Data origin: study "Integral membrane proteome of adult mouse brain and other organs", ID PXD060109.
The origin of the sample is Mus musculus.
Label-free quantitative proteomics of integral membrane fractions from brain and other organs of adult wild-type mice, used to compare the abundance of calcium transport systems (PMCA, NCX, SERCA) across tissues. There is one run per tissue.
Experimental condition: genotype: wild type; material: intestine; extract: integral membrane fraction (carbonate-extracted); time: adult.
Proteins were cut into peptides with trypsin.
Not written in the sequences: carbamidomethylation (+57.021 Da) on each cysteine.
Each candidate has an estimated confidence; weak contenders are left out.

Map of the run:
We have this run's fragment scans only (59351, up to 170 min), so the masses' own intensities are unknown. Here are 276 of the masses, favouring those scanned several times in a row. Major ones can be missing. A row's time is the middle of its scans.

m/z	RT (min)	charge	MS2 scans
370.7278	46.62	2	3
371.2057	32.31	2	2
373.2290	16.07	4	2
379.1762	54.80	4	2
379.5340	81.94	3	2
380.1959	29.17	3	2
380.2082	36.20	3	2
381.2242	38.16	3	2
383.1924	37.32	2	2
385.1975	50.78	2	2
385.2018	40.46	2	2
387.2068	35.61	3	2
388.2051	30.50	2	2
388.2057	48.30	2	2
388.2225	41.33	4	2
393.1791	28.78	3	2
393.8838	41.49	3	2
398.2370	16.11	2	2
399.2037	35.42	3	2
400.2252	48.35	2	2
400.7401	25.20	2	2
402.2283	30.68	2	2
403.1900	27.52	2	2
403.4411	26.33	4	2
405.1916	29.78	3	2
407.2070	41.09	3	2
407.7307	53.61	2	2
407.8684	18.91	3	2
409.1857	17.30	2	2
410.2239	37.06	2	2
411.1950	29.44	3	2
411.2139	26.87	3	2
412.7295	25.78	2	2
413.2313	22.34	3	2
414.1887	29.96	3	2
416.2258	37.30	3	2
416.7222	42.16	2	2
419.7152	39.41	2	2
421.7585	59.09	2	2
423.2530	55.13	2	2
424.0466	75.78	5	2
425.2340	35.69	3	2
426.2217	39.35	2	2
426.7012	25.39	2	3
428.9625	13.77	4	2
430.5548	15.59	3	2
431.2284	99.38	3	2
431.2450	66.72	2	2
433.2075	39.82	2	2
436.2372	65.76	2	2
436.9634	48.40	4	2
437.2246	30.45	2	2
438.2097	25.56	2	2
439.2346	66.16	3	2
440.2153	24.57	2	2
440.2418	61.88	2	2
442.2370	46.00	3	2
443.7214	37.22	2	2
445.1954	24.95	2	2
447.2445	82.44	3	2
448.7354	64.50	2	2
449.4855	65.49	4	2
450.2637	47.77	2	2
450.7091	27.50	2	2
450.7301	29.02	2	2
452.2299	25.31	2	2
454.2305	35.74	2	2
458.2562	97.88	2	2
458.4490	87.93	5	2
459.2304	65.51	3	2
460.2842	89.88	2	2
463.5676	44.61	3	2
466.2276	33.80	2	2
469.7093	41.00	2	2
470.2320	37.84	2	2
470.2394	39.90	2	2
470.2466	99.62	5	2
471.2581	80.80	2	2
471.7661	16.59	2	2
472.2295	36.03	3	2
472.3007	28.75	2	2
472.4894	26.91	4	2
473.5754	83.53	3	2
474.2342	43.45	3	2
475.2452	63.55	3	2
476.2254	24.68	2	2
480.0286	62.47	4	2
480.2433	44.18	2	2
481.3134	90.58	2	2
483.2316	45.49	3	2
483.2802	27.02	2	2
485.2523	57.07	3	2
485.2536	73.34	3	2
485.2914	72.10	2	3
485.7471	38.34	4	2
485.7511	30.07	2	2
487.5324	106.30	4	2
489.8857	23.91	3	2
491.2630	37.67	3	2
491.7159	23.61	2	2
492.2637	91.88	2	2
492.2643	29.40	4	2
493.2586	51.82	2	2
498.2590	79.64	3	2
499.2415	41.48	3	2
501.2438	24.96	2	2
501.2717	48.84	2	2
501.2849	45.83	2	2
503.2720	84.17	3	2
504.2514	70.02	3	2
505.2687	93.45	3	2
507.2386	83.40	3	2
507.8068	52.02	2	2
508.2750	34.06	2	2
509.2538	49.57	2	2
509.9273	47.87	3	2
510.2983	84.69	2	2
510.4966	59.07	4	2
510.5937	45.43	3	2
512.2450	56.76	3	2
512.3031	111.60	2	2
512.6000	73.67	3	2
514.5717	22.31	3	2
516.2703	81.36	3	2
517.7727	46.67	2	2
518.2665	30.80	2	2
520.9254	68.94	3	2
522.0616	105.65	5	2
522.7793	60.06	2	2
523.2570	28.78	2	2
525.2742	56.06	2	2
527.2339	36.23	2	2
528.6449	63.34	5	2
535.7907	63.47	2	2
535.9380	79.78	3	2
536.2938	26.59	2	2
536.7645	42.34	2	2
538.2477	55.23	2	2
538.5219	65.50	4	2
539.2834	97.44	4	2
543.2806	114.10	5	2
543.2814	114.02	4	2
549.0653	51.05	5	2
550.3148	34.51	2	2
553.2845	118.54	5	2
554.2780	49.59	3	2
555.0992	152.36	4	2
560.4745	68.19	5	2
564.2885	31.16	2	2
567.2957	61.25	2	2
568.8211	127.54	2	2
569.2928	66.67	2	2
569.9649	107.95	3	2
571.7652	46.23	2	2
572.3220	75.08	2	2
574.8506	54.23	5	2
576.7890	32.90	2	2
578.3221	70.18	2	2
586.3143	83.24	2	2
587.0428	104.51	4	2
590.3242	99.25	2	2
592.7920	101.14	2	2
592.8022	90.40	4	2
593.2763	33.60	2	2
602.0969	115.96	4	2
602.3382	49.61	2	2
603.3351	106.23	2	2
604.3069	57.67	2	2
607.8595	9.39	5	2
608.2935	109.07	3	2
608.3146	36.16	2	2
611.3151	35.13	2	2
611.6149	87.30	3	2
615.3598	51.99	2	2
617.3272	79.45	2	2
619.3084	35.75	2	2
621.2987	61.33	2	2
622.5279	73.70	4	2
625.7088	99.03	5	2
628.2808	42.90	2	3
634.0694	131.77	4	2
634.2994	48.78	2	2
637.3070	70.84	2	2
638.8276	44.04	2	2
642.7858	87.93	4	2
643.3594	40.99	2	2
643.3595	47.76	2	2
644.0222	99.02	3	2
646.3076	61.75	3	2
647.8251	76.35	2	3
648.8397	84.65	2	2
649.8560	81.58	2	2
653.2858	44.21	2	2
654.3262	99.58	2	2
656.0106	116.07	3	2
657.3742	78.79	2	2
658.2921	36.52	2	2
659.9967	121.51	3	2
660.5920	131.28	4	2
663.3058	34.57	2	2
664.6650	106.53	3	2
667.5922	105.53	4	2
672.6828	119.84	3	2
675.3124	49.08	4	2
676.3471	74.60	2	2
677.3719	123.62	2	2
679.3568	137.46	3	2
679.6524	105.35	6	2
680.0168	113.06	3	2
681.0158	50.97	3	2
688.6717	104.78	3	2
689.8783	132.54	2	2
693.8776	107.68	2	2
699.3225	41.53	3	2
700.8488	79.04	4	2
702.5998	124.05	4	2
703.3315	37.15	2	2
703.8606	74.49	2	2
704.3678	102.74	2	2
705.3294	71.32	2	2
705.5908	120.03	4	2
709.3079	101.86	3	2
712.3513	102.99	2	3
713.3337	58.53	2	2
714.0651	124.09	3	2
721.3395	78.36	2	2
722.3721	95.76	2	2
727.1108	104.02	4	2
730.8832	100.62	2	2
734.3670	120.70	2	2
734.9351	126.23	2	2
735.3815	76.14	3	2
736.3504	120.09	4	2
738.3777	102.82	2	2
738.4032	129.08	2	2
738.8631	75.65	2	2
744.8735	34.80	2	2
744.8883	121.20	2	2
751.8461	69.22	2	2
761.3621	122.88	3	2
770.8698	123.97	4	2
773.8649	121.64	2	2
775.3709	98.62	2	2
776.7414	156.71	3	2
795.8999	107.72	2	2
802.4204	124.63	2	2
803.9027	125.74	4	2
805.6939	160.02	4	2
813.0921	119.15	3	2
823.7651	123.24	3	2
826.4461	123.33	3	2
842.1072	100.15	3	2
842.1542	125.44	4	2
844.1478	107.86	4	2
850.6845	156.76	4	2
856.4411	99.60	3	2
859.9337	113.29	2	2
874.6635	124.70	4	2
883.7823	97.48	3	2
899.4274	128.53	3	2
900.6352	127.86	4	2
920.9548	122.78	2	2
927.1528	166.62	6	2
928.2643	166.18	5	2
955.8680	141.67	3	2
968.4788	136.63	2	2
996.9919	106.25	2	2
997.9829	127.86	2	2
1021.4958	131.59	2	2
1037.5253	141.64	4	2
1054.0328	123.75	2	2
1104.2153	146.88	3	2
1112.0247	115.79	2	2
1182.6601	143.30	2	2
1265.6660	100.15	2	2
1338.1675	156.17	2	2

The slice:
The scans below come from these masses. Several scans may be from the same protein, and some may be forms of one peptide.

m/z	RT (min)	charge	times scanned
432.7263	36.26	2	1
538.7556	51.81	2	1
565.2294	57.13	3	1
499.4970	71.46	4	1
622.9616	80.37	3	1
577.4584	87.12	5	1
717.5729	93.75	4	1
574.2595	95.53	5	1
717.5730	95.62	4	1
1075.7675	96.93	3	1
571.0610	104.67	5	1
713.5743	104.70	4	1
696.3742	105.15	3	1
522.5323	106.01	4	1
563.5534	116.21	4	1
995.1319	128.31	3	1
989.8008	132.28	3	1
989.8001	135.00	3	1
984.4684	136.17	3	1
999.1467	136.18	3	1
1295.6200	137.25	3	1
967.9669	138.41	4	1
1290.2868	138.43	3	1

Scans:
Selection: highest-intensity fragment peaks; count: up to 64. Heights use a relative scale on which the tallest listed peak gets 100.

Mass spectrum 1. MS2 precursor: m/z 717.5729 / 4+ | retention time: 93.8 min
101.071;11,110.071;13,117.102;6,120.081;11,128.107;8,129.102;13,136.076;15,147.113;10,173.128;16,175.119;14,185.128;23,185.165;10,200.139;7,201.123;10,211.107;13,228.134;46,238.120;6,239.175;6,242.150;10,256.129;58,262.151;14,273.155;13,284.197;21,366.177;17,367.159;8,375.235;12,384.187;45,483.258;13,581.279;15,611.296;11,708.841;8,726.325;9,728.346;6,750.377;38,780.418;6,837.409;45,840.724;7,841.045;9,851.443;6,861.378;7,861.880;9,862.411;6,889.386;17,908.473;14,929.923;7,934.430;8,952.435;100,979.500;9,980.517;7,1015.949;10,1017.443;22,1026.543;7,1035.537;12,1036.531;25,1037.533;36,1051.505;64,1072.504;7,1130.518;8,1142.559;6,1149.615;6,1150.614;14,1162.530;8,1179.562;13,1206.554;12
Rank 1: VTM[Oxidation]DNFLTAHHEMGHIQYDMAYAR (near certain, 98%)
Assignments:
immonium Q 101.07
immonium H 110.07
immonium F 120.08
immonium Y 136.08
a2 173.13
y1 175.12
b2 201.12
y5 611.30
y6 726.33
y14++ 861.38
y14++ M+1 861.88
y7 889.39
y17++ 1015.95
y8 1017.44
y18++ 1072.50
y9 1130.52

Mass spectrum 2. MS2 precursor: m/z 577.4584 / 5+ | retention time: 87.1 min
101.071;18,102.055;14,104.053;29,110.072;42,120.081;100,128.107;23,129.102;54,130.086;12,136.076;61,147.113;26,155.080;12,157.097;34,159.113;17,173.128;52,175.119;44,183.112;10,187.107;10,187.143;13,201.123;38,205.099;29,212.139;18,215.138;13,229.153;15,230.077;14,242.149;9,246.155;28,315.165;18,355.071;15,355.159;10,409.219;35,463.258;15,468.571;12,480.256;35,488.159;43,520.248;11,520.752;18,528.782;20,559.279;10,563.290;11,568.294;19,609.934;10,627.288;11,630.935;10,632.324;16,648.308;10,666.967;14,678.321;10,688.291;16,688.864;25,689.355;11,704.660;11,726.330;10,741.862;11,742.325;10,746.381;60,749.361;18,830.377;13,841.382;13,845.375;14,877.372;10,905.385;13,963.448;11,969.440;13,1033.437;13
Compared with scan 1, the neutral mass is about 15.99 Da heavier. Shared peaks include that scan's b2 and y1. Shifted by that mass: scan 1's y5 to 627.29, y6 to 742.33, y7 to 905.39, y8 to 1033.44.
Rank 1: VTMDNFLTAHHEM[Oxidation]GHIQYDM[Oxidation]AYAR (very likely, 90%); VTM[Oxidation]DNFLTAHHEMGHIQYDM[Oxidation]AYAR (long shot, 5%)
The site of the modification is ambiguous.
Assignments, assuming the first:
immonium Q 101.07
immonium E 102.06
immonium M 104.05
immonium H 110.07
immonium F 120.08
immonium Y 136.08
a2 173.13
y1 175.12
b2-H2O 183.11
internal LT-CO 187.14
b2 201.12
internal LT 215.14
internal DN 230.08
internal IQ 242.15
y2 246.16
y3 409.22
y4 480.26
y5-CH4SO 563.29
y5 627.29
y15+++ 630.94
y6-CH4SO 678.32
y17+++ 688.29
y6 742.33
y7-CH4SO 841.38
y14-CH4SO++ 845.38
y14++ 877.37
y7 905.39
y8-CH4SO 969.44
y8 1033.44

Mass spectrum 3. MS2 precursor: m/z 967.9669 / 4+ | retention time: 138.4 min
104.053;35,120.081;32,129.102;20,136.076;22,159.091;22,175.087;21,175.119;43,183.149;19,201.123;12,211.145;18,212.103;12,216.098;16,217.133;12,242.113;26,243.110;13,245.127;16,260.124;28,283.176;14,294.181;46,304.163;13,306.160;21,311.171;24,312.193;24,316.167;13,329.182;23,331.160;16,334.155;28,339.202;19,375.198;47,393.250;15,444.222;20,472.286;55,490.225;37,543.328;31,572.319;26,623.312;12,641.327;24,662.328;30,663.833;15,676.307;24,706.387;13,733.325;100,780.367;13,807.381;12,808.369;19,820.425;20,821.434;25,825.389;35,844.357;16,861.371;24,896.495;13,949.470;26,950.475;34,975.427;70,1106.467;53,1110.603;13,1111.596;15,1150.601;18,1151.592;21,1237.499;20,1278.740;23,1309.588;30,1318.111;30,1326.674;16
Rank 1: FWTNLYPLTVPFAQKPNIDVTDAMMNQGWDAER (very likely, 90%)
Assignments:
immonium M 104.05
immonium F 120.08
immonium Y 136.08
immonium W 159.09
y1 175.12
internal PL-CO 183.15
internal TV 201.12
internal PL 211.15
internal PN 212.10
internal TN 216.10
internal PF-CO 217.13
internal NQ 243.11
internal PF 245.13
internal PLT-H2O 294.18
y2 304.16
a2 306.16
internal TNL-H2O 311.17
internal PLT 312.19
internal PFA 316.17
internal TNL 329.18
b2 334.16
y3 375.20
internal PFAQ 444.22
y4 490.23
internal PFAQK 572.32
b5 662.33
y5 676.31
y6 733.33
b6-H2O 807.38
b6-NH3 808.37
b6 825.39
y7-NH3 844.36
y8 975.43
y9 1106.47
y10 1237.50

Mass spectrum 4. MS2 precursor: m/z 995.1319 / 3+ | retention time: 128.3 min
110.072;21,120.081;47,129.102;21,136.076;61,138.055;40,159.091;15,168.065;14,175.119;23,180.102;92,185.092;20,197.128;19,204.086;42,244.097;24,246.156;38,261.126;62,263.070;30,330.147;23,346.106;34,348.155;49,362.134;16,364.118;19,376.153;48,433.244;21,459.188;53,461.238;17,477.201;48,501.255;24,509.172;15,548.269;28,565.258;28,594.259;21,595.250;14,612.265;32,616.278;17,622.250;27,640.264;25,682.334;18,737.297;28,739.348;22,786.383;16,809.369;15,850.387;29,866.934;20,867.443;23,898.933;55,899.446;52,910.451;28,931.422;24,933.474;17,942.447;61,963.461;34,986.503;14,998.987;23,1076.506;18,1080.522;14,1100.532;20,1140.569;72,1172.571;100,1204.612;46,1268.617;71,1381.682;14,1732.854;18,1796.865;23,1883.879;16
Rank 1: LM[Oxidation]DTYPSYISPTGCLPAHLLGDM[Oxidation]WGR (near certain, 99%)
Assignments:
immonium H 110.07
immonium Y 136.08
immonium W 159.09
y1 175.12
internal PS 185.09
b2-CH4SO 197.13
b2 261.13
internal M[Oxidation]D 263.07
internal M[Oxidation]DT-H2O 346.11
a3 348.16
internal M[Oxidation]DT 364.12
b3 376.15
b4-H2O 459.19
internal PSYI 461.24
b4 477.20
y4-CH4SO 501.26
internal PSYIS 548.27
y4 565.26
a5 612.27
b5-H2O 622.25
b5 640.26
y6 737.30
y7 850.39
y16-CH4SO++ 866.93
y16-CH4SO++ M+1 867.44
y16++ 898.93
y17-CH4SO++ 910.45
y17++ 942.45
y8 963.46
y18++ 998.99
y19++ 1080.52
y9 1100.53
y21-CH4SO++ 1140.57
y21++ 1172.57
y11 1268.62
y16-CH4SO 1732.85
y16 1796.87

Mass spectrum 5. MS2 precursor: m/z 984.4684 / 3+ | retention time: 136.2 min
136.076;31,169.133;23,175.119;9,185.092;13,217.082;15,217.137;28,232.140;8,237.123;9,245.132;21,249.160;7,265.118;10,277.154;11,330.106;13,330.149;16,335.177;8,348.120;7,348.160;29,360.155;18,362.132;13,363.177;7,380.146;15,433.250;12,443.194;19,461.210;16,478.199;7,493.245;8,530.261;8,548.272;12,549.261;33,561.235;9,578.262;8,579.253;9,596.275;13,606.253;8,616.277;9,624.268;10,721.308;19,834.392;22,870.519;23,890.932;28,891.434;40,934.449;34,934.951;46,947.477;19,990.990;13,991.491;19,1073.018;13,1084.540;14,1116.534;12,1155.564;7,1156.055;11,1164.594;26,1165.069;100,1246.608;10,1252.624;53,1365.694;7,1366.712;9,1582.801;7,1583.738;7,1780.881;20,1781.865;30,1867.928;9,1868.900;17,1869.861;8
Rank 1: LMDTYPSYISPTGCLPAHLLGDMWGR (near certain, 99%)
Assignments:
immonium Y 136.08
y1 175.12
internal PS 185.09
internal DT 217.08
a2 217.14
y2 232.14
internal TY-CO 237.12
b2 245.13
internal YI-CO 249.16
internal TY 265.12
internal YI 277.15
internal MDT 348.12
b3 360.16
internal DTY-H2O 362.13
internal DTY 380.15
b4-H2O 443.19
b4 461.21
internal PSYIS 548.27
y4 549.26
a5 596.28
b5-H2O 606.25
b5 624.27
b6 721.31
y7 834.39
y16++ 890.93
y16++ M+1 891.43
y17++ 934.45
y17++ M+1 934.95
y8 947.48
y18++ 990.99
y18++ M+1 991.49
y9 1084.54
y10 1155.56
y21-NH3++ 1156.06
y11 1252.62
y12 1365.69
y16 1780.88
y17 1867.93

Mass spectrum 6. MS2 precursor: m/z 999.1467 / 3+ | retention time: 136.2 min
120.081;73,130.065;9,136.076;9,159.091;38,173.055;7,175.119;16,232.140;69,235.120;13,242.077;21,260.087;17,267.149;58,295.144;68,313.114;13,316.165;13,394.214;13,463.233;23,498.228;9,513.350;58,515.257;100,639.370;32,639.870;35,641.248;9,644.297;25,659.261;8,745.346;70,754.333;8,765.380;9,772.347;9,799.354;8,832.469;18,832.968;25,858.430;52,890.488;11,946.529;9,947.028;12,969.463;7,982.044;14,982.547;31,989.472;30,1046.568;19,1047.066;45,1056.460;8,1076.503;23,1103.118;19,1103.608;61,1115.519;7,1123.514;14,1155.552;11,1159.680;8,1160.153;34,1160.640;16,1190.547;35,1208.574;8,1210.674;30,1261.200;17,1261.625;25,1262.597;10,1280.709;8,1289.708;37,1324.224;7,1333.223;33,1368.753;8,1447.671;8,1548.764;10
Rank 1: FFVSVGLPHMTQGFWANSMLTEPADGR (near certain, 99%)
Assignments:
immonium F 120.08
immonium W 159.09
internal DG 173.06
y1 175.12
y2 232.14
internal PH 235.12
a2 267.15
b2 295.14
b3 394.21
b4-H2O 463.23
y5-NH3 498.23
y5 515.26
y6 644.30
y7 745.35
y8 858.43
y9 989.47
y10 1076.50
y20++ 1123.51
y11 1190.55
y13 1447.67
b14 1548.76

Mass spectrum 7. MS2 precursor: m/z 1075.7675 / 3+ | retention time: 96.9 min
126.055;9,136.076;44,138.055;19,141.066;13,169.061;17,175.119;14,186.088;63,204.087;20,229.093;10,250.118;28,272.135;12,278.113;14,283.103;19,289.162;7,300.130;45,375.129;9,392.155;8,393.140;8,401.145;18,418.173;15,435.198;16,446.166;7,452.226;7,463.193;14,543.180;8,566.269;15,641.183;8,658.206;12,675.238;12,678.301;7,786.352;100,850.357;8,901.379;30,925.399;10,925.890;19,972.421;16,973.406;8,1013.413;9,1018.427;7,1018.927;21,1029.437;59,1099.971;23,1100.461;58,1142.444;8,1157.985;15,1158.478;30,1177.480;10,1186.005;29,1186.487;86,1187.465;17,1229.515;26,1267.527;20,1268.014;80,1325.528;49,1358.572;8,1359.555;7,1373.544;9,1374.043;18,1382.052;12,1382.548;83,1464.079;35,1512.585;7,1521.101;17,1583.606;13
Rank 1: ANNYNDYGDYWRGDYEAEGADGYNYNR (near certain, 99%)
Assignments:
immonium Y 136.08
b2-NH3 169.06
y1 175.12
b2 186.09
internal NN 229.09
internal NY-CO 250.12
a3 272.14
internal NY 278.11
b3-NH3 283.10
y2 289.16
b3 300.13
internal NNY 392.16
internal YND 393.14
y3-NH3 435.20
b4-NH3 446.17
y3 452.23
b4 463.19
y4 566.27
b6-NH3 675.24
y6 786.35
y7 901.38
y16++ 925.40
y8 972.42
y17++ 1018.43
y9 1029.44
y18++ 1099.97
y10 1158.48
y20-NH3++ 1177.48
y20++ 1186.01
y11 1229.52
y21++ 1267.53
y12 1358.57
y23-NH3++ 1373.54
y23-NH3++ M+1 1374.04
y23++ 1382.05

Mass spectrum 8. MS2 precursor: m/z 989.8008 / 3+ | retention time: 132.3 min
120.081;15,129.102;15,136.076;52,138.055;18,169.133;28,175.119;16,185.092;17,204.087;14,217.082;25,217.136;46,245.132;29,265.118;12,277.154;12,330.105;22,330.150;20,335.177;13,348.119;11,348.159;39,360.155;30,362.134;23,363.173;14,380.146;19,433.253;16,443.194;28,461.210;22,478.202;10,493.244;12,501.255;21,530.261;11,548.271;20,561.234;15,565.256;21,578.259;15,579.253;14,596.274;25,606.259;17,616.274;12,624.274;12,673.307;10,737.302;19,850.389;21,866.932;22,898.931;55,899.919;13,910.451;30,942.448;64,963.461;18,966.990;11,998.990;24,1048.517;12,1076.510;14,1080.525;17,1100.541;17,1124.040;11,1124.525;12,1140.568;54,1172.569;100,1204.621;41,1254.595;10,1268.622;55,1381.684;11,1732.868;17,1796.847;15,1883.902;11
Relative to scan 4, this peptide measures about 15.99 Da lighter. The peaks in common include scan 4's y8, y9, y11, y16++, y17++, y18++, y19++ and y21++. Shifted by that mass: that scan's b2 to 245.13, b3 to 360.16, b4 to 461.21, b5 to 624.27.
Rank 1: LMDTYPSYISPTGCLPAHLLGDM[Oxidation]WGR (near certain, 99%)
Assignments:
immonium Y 136.08
y1 175.12
internal PS 185.09
internal DT 217.08
a2 217.14
b2 245.13
internal TY 265.12
internal YI 277.15
b3 360.16
internal DTY-H2O 362.13
internal DTY 380.15
b4-H2O 443.19
b4 461.21
y4-CH4SO 501.26
internal PSYIS 548.27
y4 565.26
a5 596.27
b5-H2O 606.26
b5 624.27
y6-CH4SO 673.31
y6 737.30
y7 850.39
y16-CH4SO++ 866.93
y16++ 898.93
y17-CH4SO++ 910.45
y17++ 942.45
y8 963.46
y18-CH4SO++ 966.99
y18++ 998.99
y19++ 1080.53
y9 1100.54
y20++ 1124.04
y21-CH4SO++ 1140.57
y21++ 1172.57
y11-CH4SO 1204.62
y11 1268.62
y12 1381.68
y16-CH4SO 1732.87
b16 1796.85
y17 1883.90

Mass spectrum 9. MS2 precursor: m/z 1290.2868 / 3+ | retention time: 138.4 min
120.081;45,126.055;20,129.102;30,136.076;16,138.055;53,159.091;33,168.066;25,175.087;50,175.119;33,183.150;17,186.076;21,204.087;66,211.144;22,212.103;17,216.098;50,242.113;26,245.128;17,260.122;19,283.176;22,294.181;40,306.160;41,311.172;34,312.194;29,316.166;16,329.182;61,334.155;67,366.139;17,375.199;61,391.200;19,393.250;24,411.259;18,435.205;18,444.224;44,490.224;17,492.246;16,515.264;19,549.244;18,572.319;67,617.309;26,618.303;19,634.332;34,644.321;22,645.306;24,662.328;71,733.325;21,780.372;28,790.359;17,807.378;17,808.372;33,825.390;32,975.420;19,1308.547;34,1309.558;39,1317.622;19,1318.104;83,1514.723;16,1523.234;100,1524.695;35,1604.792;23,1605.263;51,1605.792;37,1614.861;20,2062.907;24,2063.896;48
The same neutral mass as scan 3, in a different charge state and at about the same time. The peaks in common include scan 3's b2, b5, b6, y1, y3, y4, y6 and y8.
Rank 1: FWTNLYPLTVPFAQKPNIDVTDAMMNQGWDAER (very likely, 90%)
Assignments:
immonium F 120.08
immonium Y 136.08
immonium W 159.09
y1 175.12
internal PLT-H2O 294.18
a2 306.16
internal TNL-H2O 311.17
internal PLT 312.19
internal PFA 316.17
internal TNL 329.18
b2 334.16
y3 375.20
internal NLY 391.20
internal PLTV 411.26
b3 435.21
internal PFAQ 444.22
y4 490.22
internal TNLY 492.25
internal WTNL 515.26
b4 549.24
internal PFAQK 572.32
a5 634.33
b5-H2O 644.32
b5-NH3 645.31
b5 662.33
y6 733.33
b6-H2O 807.38
b6-NH3 808.37
b6 825.39
y8 975.42
y11 1308.55
y11 M+1 1309.56
y23++ 1317.62
y18 2062.91
y18 M+1 2063.90

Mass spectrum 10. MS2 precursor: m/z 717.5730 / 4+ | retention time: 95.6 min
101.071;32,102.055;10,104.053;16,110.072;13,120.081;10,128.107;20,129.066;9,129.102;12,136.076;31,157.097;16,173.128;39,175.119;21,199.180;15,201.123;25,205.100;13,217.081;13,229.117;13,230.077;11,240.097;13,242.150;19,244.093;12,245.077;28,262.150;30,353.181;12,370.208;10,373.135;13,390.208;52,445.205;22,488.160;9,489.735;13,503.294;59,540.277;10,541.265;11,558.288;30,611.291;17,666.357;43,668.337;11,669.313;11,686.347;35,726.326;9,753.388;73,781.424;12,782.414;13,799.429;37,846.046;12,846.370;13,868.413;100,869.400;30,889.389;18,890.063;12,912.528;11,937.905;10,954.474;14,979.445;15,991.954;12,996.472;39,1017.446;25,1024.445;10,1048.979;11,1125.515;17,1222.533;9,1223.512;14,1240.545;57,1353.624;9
The same precursor as scan 1, but 2 min later. A modification may sit on another residue here, which would move the fragments between the two sites. Recurring here: scan 1's b2, y1, y5, y6, y7 and y8.
Rank 1: VTMDNFLTAHHEM[Oxidation]GHIQYDMAYAR (likely, 75%); VTM[Oxidation]DNFLTAHHEMGHIQYDMAYAR (long shot, 15%)
The site of the modification is ambiguous.
Assignments, assuming the first:
immonium Q 101.07
immonium E 102.06
immonium M 104.05
immonium H 110.07
immonium F 120.08
immonium Y 136.08
a2 173.13
y1 175.12
b2 201.12
y7++ 445.21
y5 611.29
y6 726.33
y21+++ 846.05
y7 889.39
y15++ 937.91
y8 1017.45
Likely also present: TSQQLQLIDEQDSYIQSR, charge 3, m/z 718.02; its peaks: y2 262.15, y3 390.21, y4 503.29, b5 558.29, y5 666.36, b6 686.35, y6 753.39, b7 799.43, y7 868.41, y8 996.47, y9 1125.52, y10 1240.55, y11 1353.62

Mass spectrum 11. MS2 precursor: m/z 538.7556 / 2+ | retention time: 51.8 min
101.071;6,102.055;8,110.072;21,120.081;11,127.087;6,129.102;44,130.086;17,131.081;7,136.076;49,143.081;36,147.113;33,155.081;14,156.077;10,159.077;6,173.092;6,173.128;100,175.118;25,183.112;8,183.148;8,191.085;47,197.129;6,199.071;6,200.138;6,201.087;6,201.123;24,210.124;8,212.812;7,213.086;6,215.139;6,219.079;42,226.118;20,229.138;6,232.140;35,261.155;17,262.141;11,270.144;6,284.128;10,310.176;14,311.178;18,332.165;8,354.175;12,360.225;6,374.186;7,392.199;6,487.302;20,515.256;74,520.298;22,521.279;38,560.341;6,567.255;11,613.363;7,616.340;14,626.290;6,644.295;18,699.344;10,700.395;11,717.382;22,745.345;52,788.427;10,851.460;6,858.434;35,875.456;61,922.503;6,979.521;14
Relative to scan 6, the neutral mass is about 1918.92 Da lighter. Recurring here: scan 6's y1, y2, y5, y6, y7 and y8.
Rank 1: SMLTEPADGR (near certain, 99%)
Assignments:
immonium E 102.06
y1 175.12
a2 191.09
b2 219.08
y2 232.14
b3 332.17
y5 515.26
y6-H2O 626.29
y6 644.30
y7 745.35
y8 858.43

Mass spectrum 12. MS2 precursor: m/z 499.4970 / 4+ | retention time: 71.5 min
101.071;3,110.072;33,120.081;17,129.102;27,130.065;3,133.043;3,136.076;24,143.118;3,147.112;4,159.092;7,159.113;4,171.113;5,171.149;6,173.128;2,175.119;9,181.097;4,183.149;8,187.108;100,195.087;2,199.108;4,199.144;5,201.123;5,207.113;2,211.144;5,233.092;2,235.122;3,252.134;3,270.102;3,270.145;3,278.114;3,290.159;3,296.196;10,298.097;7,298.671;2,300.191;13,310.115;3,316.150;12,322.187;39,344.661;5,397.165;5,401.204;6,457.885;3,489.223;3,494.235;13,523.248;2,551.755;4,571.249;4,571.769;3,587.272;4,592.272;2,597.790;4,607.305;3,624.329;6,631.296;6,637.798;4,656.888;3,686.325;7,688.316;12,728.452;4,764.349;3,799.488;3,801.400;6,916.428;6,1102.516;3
Rank 1: KVVCHPTAWDLGHGDFR (near certain, 99%)
Assignments:
immonium H 110.07
immonium F 120.08
immonium C(cam) 133.04
internal LG-CO 143.12
immonium W 159.09
internal LG 171.11
internal VV-CO 171.15
y1 175.12
internal PT-H2O 181.10
internal GH 195.09
internal PT 199.11
internal VV 199.14
b2-NH3 211.14
internal PTA-H2O 252.13
internal CH-CO 270.10
internal PTA 270.15
internal CH 298.10
internal HGD 310.12
y5++ 316.15
y2 322.19
y6++ 344.66
internal VCH 397.17
y7++ 401.20
y12+++ 457.89
y4 494.24
y9++ 551.76
internal PTAWD 571.25
y10++ 587.27
b10++ 597.79
b5-NH3 607.31
b5 624.33
y5 631.30
y11++ 637.80
y12++ 686.33
y6 688.32
y7 801.40
y8 916.43
y9 1102.52

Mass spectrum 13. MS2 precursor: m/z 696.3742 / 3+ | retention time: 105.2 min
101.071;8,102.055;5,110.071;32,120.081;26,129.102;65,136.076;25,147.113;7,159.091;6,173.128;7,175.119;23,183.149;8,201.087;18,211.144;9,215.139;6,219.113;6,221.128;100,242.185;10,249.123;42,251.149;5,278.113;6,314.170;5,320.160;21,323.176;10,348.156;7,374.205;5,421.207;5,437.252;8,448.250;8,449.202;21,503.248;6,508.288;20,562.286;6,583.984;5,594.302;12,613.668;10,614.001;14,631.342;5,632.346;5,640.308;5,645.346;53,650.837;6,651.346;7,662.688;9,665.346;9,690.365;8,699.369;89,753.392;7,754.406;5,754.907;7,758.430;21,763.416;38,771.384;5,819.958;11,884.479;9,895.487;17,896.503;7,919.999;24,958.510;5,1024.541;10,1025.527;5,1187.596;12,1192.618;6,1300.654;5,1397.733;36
Rank 1: TFAEIKPLYEHLHAYVR (near certain, 99%)
Assignments:
immonium E 102.06
immonium H 110.07
immonium F 120.08
immonium Y 136.08
y1 175.12
internal PL-CO 183.15
internal AE 201.09
internal PL 211.14
internal FA 219.11
a2 221.13
internal IK 242.19
b2 249.12
internal HL 251.15
internal AEI 314.17
b3 320.16
y5++ 323.18
internal FAE 348.16
internal PLY 374.21
a4 421.21
y3 437.25
y7++ 448.25
b4 449.20
internal PLYE 503.25
y4 508.29
b5 562.29
y9++ 594.30
y15+++ 613.67
y15+++ M+1 614.00
internal PLYEH 640.31
y5 645.35
y10++ 650.84
y16+++ 662.69
b11++ 665.35
prec-H2O+++ 690.37
y11++ 699.37
internal PLYEHL 753.39
y12-H2O++ 754.41
y12-NH3++ 754.91
y6 758.43
y12++ 763.42
y13++ 819.96
y14++ 884.48
y7 895.49
y15++ 920.00
y8 1024.54
y9 1187.60
b10 1192.62
y11 1397.73

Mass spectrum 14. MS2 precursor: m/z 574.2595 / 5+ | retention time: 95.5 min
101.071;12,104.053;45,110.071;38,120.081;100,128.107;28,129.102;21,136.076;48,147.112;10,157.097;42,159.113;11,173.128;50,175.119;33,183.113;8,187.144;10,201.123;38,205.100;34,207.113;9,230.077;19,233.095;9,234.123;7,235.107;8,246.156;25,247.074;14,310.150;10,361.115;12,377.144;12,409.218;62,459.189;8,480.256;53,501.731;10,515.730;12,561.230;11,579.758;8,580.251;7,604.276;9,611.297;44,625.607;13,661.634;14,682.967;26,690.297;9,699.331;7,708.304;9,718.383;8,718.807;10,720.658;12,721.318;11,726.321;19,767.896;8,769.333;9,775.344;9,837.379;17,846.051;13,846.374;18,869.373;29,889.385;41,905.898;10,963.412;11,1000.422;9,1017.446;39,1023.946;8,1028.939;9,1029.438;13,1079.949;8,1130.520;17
The same neutral mass as scan 1, at another charge, but 2 min later. A modification may sit on another residue here, which would move the fragments between the two sites. Shared peaks include that scan's b2, y1, y5, y6, y7 and y8.
Rank 1: VTMDNFLTAHHEM[Oxidation]GHIQYDMAYAR (very likely, 95%)
Assignments:
immonium Q 101.07
immonium M 104.05
immonium H 110.07
immonium F 120.08
immonium Y 136.08
a2 173.13
y1 175.12
b2-H2O 183.11
b2 201.12
internal TM-CO 205.10
internal AY-CO 207.11
internal DN 230.08
internal TM 233.10
internal AY 235.11
y2 246.16
internal MD 247.07
internal TAH 310.15
internal MDN 361.12
internal DNF 377.14
y3 409.22
y4 480.26
b5 561.23
y5 611.30
y15+++ 625.61
y17+++ 682.97
b6-H2O 690.30
b6 708.30
y18+++ 720.66
y6 726.32
y21+++ 846.05
b15++ 869.37
y7 889.39
y8-NH3 1000.42
y8 1017.45
y17++ 1023.95
b10 1130.52

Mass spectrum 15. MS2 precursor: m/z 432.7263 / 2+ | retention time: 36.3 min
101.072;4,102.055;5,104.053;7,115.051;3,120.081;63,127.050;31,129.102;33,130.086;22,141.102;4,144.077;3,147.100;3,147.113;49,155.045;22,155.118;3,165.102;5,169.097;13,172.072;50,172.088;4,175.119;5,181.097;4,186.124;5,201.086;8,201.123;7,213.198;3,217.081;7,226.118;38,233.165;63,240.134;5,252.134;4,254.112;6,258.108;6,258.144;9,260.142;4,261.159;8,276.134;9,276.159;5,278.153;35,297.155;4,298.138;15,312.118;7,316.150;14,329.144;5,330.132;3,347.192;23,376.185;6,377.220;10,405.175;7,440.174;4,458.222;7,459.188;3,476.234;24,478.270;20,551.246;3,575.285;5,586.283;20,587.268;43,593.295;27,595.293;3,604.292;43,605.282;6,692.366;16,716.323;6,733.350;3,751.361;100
Rank 1: IFQEAEK (near certain, 99%)
Assignments:
immonium Q 101.07
immonium E 102.06
immonium F 120.08
y1-H2O 129.10
y1-NH3 130.09
y1 147.11
internal EA 201.09
a2 233.17
internal QE 258.11
y2-H2O 258.14
b2 261.16
internal FQ 276.13
internal EAE-H2O 312.12
internal QEA 329.14
internal EAE 330.13
y3 347.19
y6++ 376.19
internal FQE 405.18
y4-H2O 458.22
y4 476.23
y5-H2O 586.28
y5-NH3 587.27
y5 604.29
y6-H2O 733.35
y6 751.36
Likely also present: GNVDTVMK, charge 2, m/z 432.22; its peaks: b2 172.07, y2 278.15, y3 377.22, y4 478.27, y5 593.30, y6 692.37

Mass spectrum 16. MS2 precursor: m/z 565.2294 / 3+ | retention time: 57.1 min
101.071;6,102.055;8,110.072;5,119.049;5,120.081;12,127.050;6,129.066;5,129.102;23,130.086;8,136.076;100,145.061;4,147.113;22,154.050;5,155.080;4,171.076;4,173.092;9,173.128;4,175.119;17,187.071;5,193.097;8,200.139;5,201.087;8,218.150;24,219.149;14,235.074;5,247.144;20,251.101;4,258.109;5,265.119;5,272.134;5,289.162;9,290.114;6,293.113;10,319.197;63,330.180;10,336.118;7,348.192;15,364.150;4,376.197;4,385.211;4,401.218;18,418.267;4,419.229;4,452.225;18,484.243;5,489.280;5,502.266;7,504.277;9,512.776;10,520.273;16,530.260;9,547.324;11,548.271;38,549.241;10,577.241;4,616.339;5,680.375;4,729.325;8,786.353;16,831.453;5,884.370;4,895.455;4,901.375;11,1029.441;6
Relative to scan 7, this peptide measures about 1531.61 Da lighter. Recurring here: that scan's y1, y2, y3, y6, y7 and y9.
Rank 1: GDYEAEGADGYNYNR (near certain, 99%)
Assignments:
immonium E 102.06
immonium Y 136.08
a2 145.06
y1 175.12
internal AEG 258.11
y2-NH3 272.13
y2 289.16
b3 336.12
internal YEA 364.15
y3 452.23
y4-NH3 549.24
y5 729.33
y6 786.35
y7 901.38
y9 1029.44

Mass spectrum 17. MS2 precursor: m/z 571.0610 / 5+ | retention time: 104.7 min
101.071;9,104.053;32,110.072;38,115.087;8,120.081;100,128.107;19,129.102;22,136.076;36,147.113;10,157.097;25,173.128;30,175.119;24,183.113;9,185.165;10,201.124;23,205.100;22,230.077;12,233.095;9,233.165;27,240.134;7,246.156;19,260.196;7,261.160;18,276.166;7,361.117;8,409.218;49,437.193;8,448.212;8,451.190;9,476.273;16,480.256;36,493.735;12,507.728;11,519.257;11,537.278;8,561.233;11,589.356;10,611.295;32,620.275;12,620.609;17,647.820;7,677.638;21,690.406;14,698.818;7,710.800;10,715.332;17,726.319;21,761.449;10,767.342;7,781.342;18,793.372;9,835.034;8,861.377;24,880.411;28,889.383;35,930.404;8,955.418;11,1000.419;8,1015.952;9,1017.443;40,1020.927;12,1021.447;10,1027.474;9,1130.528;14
Compared with scan 14, this peptide measures about 15.99 Da lighter. Recurring here: scan 14's y1, y2, y3, y4, y5, y6, y7 and y8. Moved by the same mass, divided by the ion's charge: that scan's b15++ to 861.38, y15+++ to 620.28, y17++ to 1015.95, y17+++ to 677.64, y18+++ to 715.33.
Rank 1: VTMDNFLTAHHEMGHIQYDMAYAR (near certain, 99%)
Assignments:
immonium Q 101.07
immonium M 104.05
immonium H 110.07
immonium F 120.08
immonium Y 136.08
a2 173.13
y1 175.12
b2-H2O 183.11
b2 201.12
internal TM-CO 205.10
internal DN 230.08
internal TM 233.10
internal FL-CO 233.17
y2 246.16
internal FL 261.16
internal MDN 361.12
y3 409.22
y4 480.26
b5 561.23
y5 611.30
y15+++ 620.28
y15+++ M+1 620.61
y17+++ 677.64
b12++ 698.82
y18+++ 715.33
y6 726.32
b15++ 861.38
y7 889.38
y8-NH3 1000.42
y17++ 1015.95
y8 1017.44
b10 1130.53

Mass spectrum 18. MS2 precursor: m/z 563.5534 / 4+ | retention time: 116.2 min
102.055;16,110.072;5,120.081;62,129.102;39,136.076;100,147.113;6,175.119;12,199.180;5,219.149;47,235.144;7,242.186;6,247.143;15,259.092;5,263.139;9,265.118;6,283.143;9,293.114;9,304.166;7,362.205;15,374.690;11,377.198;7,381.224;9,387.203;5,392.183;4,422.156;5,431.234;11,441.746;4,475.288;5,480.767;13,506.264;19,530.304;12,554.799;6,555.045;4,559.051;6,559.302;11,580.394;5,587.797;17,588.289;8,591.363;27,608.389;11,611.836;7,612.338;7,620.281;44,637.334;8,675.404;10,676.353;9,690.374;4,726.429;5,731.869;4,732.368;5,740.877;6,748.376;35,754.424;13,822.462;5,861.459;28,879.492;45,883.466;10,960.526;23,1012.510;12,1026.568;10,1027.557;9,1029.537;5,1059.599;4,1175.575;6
Rank 1: QLRPLYEEYVVLKNEMAR (near certain, 99%)
Assignments:
immonium E 102.06
immonium Y 136.08
y1 175.12
internal YV-CO 235.14
internal LK 242.19
internal EE 259.09
internal YV 263.14
internal YE-CO 265.12
internal YE 293.11
y6++ 374.69
y3 377.20
b3-NH3 381.22
internal EYV 392.18
internal YEE 422.16
y7++ 431.23
b7-H2O++ 441.75
y8++ 480.77
b8-H2O++ 506.26
y9++ 530.30
prec-H2O++++ 559.05
prec-NH3++++ 559.30
a5 580.39
b9-H2O++ 587.80
b9-NH3++ 588.29
b5-NH3 591.36
b5 608.39
y10++ 611.84
y10++ M+1 612.34
y5 620.28
b10-H2O++ 637.33
y11++ 676.35
y12-H2O++ 731.87
y12-NH3++ 732.37
y12++ 740.88
y6 748.38
b6-NH3 754.42
y7 861.46
b7-NH3 883.47
y8 960.53
b8-NH3 1012.51
b8 1029.54
y9 1059.60
b9-NH3 1175.58
Likely also present: VFGFSLITNK, charge 2, m/z 563.32; its peaks: y1 147.11, b2 247.14, b3 304.17, y3 362.21, y4 475.29, y6 675.40, y8 879.49, y9 1026.57

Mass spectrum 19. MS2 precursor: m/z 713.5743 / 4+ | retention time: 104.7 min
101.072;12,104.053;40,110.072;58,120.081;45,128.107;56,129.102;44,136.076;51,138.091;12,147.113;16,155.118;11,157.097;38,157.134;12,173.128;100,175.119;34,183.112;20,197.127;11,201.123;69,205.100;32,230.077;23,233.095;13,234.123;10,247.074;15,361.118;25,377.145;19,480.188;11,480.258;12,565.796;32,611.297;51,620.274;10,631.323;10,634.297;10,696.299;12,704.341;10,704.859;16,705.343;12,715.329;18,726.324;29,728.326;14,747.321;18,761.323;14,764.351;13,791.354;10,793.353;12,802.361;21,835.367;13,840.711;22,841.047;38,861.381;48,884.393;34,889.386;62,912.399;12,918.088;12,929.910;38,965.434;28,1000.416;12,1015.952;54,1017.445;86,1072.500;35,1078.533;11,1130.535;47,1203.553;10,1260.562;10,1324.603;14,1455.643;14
The same neutral mass as scan 17, at another charge and at about the same time. Shared peaks include that scan's y4, y5, y6, y7, y8, y15+++, y17++ and y18+++.
Rank 1: VTMDNFLTAHHEMGHIQYDMAYAR (near certain, 99%)
Assignments:
immonium Q 101.07
immonium M 104.05
immonium H 110.07
immonium F 120.08
immonium Y 136.08
a2 173.13
y1 175.12
b2-H2O 183.11
b2 201.12
internal TM-CO 205.10
internal DN 230.08
internal TM 233.10
internal MD 247.07
internal MDN 361.12
internal DNF 377.15
y4 480.26
y5 611.30
y15+++ 620.27
b11++ 634.30
y18+++ 715.33
y6 726.32
y12++ 728.33
b20+++ 791.35
y20+++ 802.36
y21+++ 840.71
y21+++ M+1 841.05
b15++ 861.38
y22+++ 884.39
y7 889.39
y15++ 929.91
y16++ 965.43
y8-NH3 1000.42
y17++ 1015.95
y8 1017.45
y18++ 1072.50
b10 1130.54
y21++ 1260.56
y11 1324.60
y12 1455.64

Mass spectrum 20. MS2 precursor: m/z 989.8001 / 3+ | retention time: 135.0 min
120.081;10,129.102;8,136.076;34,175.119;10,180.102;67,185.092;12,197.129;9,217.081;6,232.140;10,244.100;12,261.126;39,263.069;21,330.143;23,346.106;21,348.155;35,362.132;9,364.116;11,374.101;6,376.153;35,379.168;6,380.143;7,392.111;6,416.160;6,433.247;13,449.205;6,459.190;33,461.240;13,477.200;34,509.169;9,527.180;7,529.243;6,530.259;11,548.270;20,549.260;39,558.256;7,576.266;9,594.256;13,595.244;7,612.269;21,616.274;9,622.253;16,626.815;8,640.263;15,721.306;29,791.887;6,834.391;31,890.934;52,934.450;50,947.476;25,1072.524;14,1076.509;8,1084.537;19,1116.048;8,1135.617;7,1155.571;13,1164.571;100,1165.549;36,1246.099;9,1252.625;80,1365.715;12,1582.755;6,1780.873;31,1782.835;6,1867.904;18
Against scan 4, the neutral mass is about 16.00 Da lighter. Recurring here: that scan's b2, b3, b4, b5 and y1. Shifted by that mass: scan 4's y4 to 549.26, y6 to 721.31, y7 to 834.39, y8 to 947.48, y9 to 1084.54.
Rank 1: LM[Oxidation]DTYPSYISPTGCLPAHLLGDMWGR (near certain, 99%)
Assignments:
immonium Y 136.08
y1 175.12
internal PS 185.09
b2-CH4SO 197.13
internal DT 217.08
y2 232.14
b2 261.13
internal M[Oxidation]D 263.07
internal M[Oxidation]DT-H2O 346.11
a3 348.16
internal DTY-H2O 362.13
internal M[Oxidation]DT 364.12
b3 376.15
internal DTY 380.14
internal PTGC 416.16
a4 449.21
b4-H2O 459.19
internal PSYI 461.24
b4 477.20
internal M[Oxidation]DTY 527.18
internal PTGCL 529.24
internal PSYIS 548.27
y4 549.26
b5-CH4SO 576.27
a5 612.27
b5-H2O 622.25
y11++ 626.82
b5 640.26
y6 721.31
y14++ 791.89
y7 834.39
y16++ 890.93
y17++ 934.45
y8 947.48
y19++ 1072.52
y9 1084.54
y20++ 1116.05
y10 1155.57
y21++ 1164.57
y22++ 1246.10
y11 1252.63
y12 1365.72
y14 1582.76
y16 1780.87
y17 1867.90

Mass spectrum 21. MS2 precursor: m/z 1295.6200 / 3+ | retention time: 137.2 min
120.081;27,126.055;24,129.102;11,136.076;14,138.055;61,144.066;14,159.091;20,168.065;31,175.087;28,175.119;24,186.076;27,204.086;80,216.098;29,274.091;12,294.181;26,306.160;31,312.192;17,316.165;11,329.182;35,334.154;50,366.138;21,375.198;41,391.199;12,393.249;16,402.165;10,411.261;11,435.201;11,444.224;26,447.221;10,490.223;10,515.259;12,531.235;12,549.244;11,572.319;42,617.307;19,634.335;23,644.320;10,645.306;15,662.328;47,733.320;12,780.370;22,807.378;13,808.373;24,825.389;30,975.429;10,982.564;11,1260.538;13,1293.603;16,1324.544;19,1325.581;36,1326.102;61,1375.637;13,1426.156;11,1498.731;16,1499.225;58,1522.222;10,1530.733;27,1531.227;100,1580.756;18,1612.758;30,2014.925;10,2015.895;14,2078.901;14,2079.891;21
Compared with scan 9, the neutral mass is about 16.00 Da heavier. The peaks in common include that scan's b4, b5, b6, y1, y3, y4, y6 and y8. Shifted by that mass: scan 9's y11 to 1324.54, y18 to 2078.90.
Rank 1: FWTNLYPLTVPFAQKPNIDVTDAMM[Oxidation]NQGWDAER (toss-up, 55%); FWTNLYPLTVPFAQKPNIDVTDAM[Oxidation]MNQGWDAER (long shot, 35%)
The site of the modification is ambiguous.
Assignments, assuming the first:
immonium F 120.08
immonium Y 136.08
immonium W 159.09
y1 175.12
internal PLT-H2O 294.18
a2 306.16
internal PLT 312.19
internal PFA 316.17
internal TNL 329.18
b2 334.15
y3 375.20
internal NLY 391.20
internal PLTV 411.26
b3 435.20
internal PFAQ 444.22
y4 490.22
internal WTNL 515.26
b4-H2O 531.24
b4 549.24
internal PFAQK 572.32
a5 634.34
b5-H2O 644.32
b5-NH3 645.31
b5 662.33
y6 733.32
b6-H2O 807.38
b6-NH3 808.37
b6 825.39
y8 975.43
y11-CH4SO 1260.54
y23-CH4SO++ 1293.60
y11 1324.54
y23++ 1325.58
y27-CH4SO++ 1498.73
y27-NH3++ 1522.22
y27++ 1530.73
y18 2078.90
y18 M+1 2079.89

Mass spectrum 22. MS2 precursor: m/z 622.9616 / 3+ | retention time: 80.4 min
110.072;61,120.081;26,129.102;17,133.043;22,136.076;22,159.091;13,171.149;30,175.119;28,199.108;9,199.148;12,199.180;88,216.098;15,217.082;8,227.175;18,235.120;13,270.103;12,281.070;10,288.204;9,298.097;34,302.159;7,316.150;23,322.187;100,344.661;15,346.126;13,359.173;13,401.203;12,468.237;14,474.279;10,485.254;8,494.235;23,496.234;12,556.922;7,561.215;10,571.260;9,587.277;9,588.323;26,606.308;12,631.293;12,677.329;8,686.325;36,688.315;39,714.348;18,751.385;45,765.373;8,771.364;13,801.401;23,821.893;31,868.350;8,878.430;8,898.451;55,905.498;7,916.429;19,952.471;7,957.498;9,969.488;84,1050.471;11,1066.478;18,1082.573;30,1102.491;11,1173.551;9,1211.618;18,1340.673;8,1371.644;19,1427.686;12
Compared with scan 12, this peptide measures about 128.10 Da lighter. Recurring here: that scan's y5++, y6, y6++, y7, y7++, y8, y10++ and y12++. Shifted by that mass: scan 12's b5 to 496.23 (b4 here).
Rank 1: VVCHPTAWDLGHGDFR (near certain, 99%)
Assignments:
immonium H 110.07
immonium F 120.08
immonium C(cam) 133.04
immonium W 159.09
a2 171.15
y1 175.12
internal PT 199.11
internal HP 235.12
internal CH-CO 270.10
internal CH 298.10
y5++ 316.15
y2 322.19
y6++ 344.66
b3 359.17
y7++ 401.20
a4 468.24
y4 494.24
b4 496.23
y10++ 587.28
y5 631.29
y12++ 686.33
y6 688.32
b7 765.37
y7 801.40
y8 916.43
b9 1066.48
y10 1173.55
y12 1371.64
Likely also present: LITNSEEIAFYNGNKR, charge 3, m/z 623.65; its peaks: b2 227.18, y4 474.28, y5 588.32, y6 751.39, y7 898.45, y8 969.49, y9 1082.57, y10 1211.62, y12 1427.69

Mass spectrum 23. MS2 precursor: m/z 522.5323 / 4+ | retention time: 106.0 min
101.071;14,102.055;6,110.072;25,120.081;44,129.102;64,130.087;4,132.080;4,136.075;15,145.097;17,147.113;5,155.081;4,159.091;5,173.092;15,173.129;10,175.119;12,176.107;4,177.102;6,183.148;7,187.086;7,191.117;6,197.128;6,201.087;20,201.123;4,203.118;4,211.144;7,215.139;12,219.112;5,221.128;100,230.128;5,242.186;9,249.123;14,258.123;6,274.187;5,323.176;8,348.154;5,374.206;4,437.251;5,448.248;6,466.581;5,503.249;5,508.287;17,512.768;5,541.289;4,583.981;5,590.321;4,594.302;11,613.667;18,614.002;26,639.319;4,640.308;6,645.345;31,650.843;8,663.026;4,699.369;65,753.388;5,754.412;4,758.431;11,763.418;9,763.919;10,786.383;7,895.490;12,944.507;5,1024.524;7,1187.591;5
The same neutral mass as scan 13, at another charge. Recurring here: that scan's y7++, y8, y9, y9++, y10++, y11++, y12++ and y15+++.
Rank 1: TFAEIKPLYEHLHAYVR (near certain, 99%)
Assignments:
immonium E 102.06
immonium H 110.07
immonium F 120.08
immonium Y 136.08
internal AE-CO 173.09
y1 175.12
internal PL-CO 183.15
internal FA-CO 191.12
internal AE 201.09
internal PL 211.14
internal FA 219.11
a2 221.13
internal IK 242.19
b2 249.12
y2 274.19
y5++ 323.18
internal FAE 348.15
internal PLY 374.21
y3 437.25
y7++ 448.25
y11+++ 466.58
internal PLYE 503.25
y4 508.29
y8++ 512.77
y9++ 594.30
y15+++ 613.67
y15+++ M+1 614.00
internal PLYEH 640.31
y5 645.35
y10++ 650.84
y11++ 699.37
internal PLYEHL 753.39
y12-H2O++ 754.41
y6 758.43
y12++ 763.42
y12++ M+1 763.92
y7 895.49
y8 1024.52
y9 1187.59

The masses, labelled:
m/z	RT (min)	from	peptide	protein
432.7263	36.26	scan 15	IFQEAEK	Ace2
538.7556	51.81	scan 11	SMLTEPADGR	Ace2
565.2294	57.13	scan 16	GDYEAEGADGYNYNR	Ace2
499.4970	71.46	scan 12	KVVCHPTAWDLGHGDFR	Ace2
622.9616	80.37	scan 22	VVCHPTAWDLGHGDFR	Ace2
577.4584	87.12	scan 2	VTMDNFLTAHHEM[Oxidation]GHIQYDM[Oxidation]AYAR (site uncertain)	Ace2
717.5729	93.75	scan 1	VTM[Oxidation]DNFLTAHHEMGHIQYDMAYAR	Ace2
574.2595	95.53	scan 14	VTMDNFLTAHHEM[Oxidation]GHIQYDMAYAR	Ace2
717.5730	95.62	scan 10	VTMDNFLTAHHEM[Oxidation]GHIQYDMAYAR (site uncertain)	Ace2
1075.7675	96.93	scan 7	ANNYNDYGDYWRGDYEAEGADGYNYNR	Ace2
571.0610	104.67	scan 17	VTMDNFLTAHHEMGHIQYDMAYAR	Ace2
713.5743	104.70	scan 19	VTMDNFLTAHHEMGHIQYDMAYAR	Ace2
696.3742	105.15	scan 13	TFAEIKPLYEHLHAYVR	Ace2
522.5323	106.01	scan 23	TFAEIKPLYEHLHAYVR	Ace2
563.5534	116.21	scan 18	QLRPLYEEYVVLKNEMAR	Ace2
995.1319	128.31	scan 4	LM[Oxidation]DTYPSYISPTGCLPAHLLGDM[Oxidation]WGR	Ace2
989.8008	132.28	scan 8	LMDTYPSYISPTGCLPAHLLGDM[Oxidation]WGR	Ace2
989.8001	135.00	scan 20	LM[Oxidation]DTYPSYISPTGCLPAHLLGDMWGR	Ace2
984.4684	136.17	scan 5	LMDTYPSYISPTGCLPAHLLGDMWGR	Ace2
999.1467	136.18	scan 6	FFVSVGLPHMTQGFWANSMLTEPADGR	Ace2
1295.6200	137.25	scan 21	FWTNLYPLTVPFAQKPNIDVTDAMM[Oxidation]NQGWDAER (site uncertain)	Ace2
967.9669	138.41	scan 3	FWTNLYPLTVPFAQKPNIDVTDAMMNQGWDAER	Ace2
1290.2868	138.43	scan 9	FWTNLYPLTVPFAQKPNIDVTDAMMNQGWDAER	Ace2

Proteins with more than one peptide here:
- Scans 1, 2, 3, 4, 5, 6, 7, 8, 9, 10, 11, 12, 13, 14, 15, 16, 17, 18, 19, 20, 21, 22 and 23: 12 peptides of Angiotensin-converting enzyme 2 (Ace2, Q8R0I0). These scans cover residues 175-219, 229-245, 248-357 and 364-387 of its 805 residues.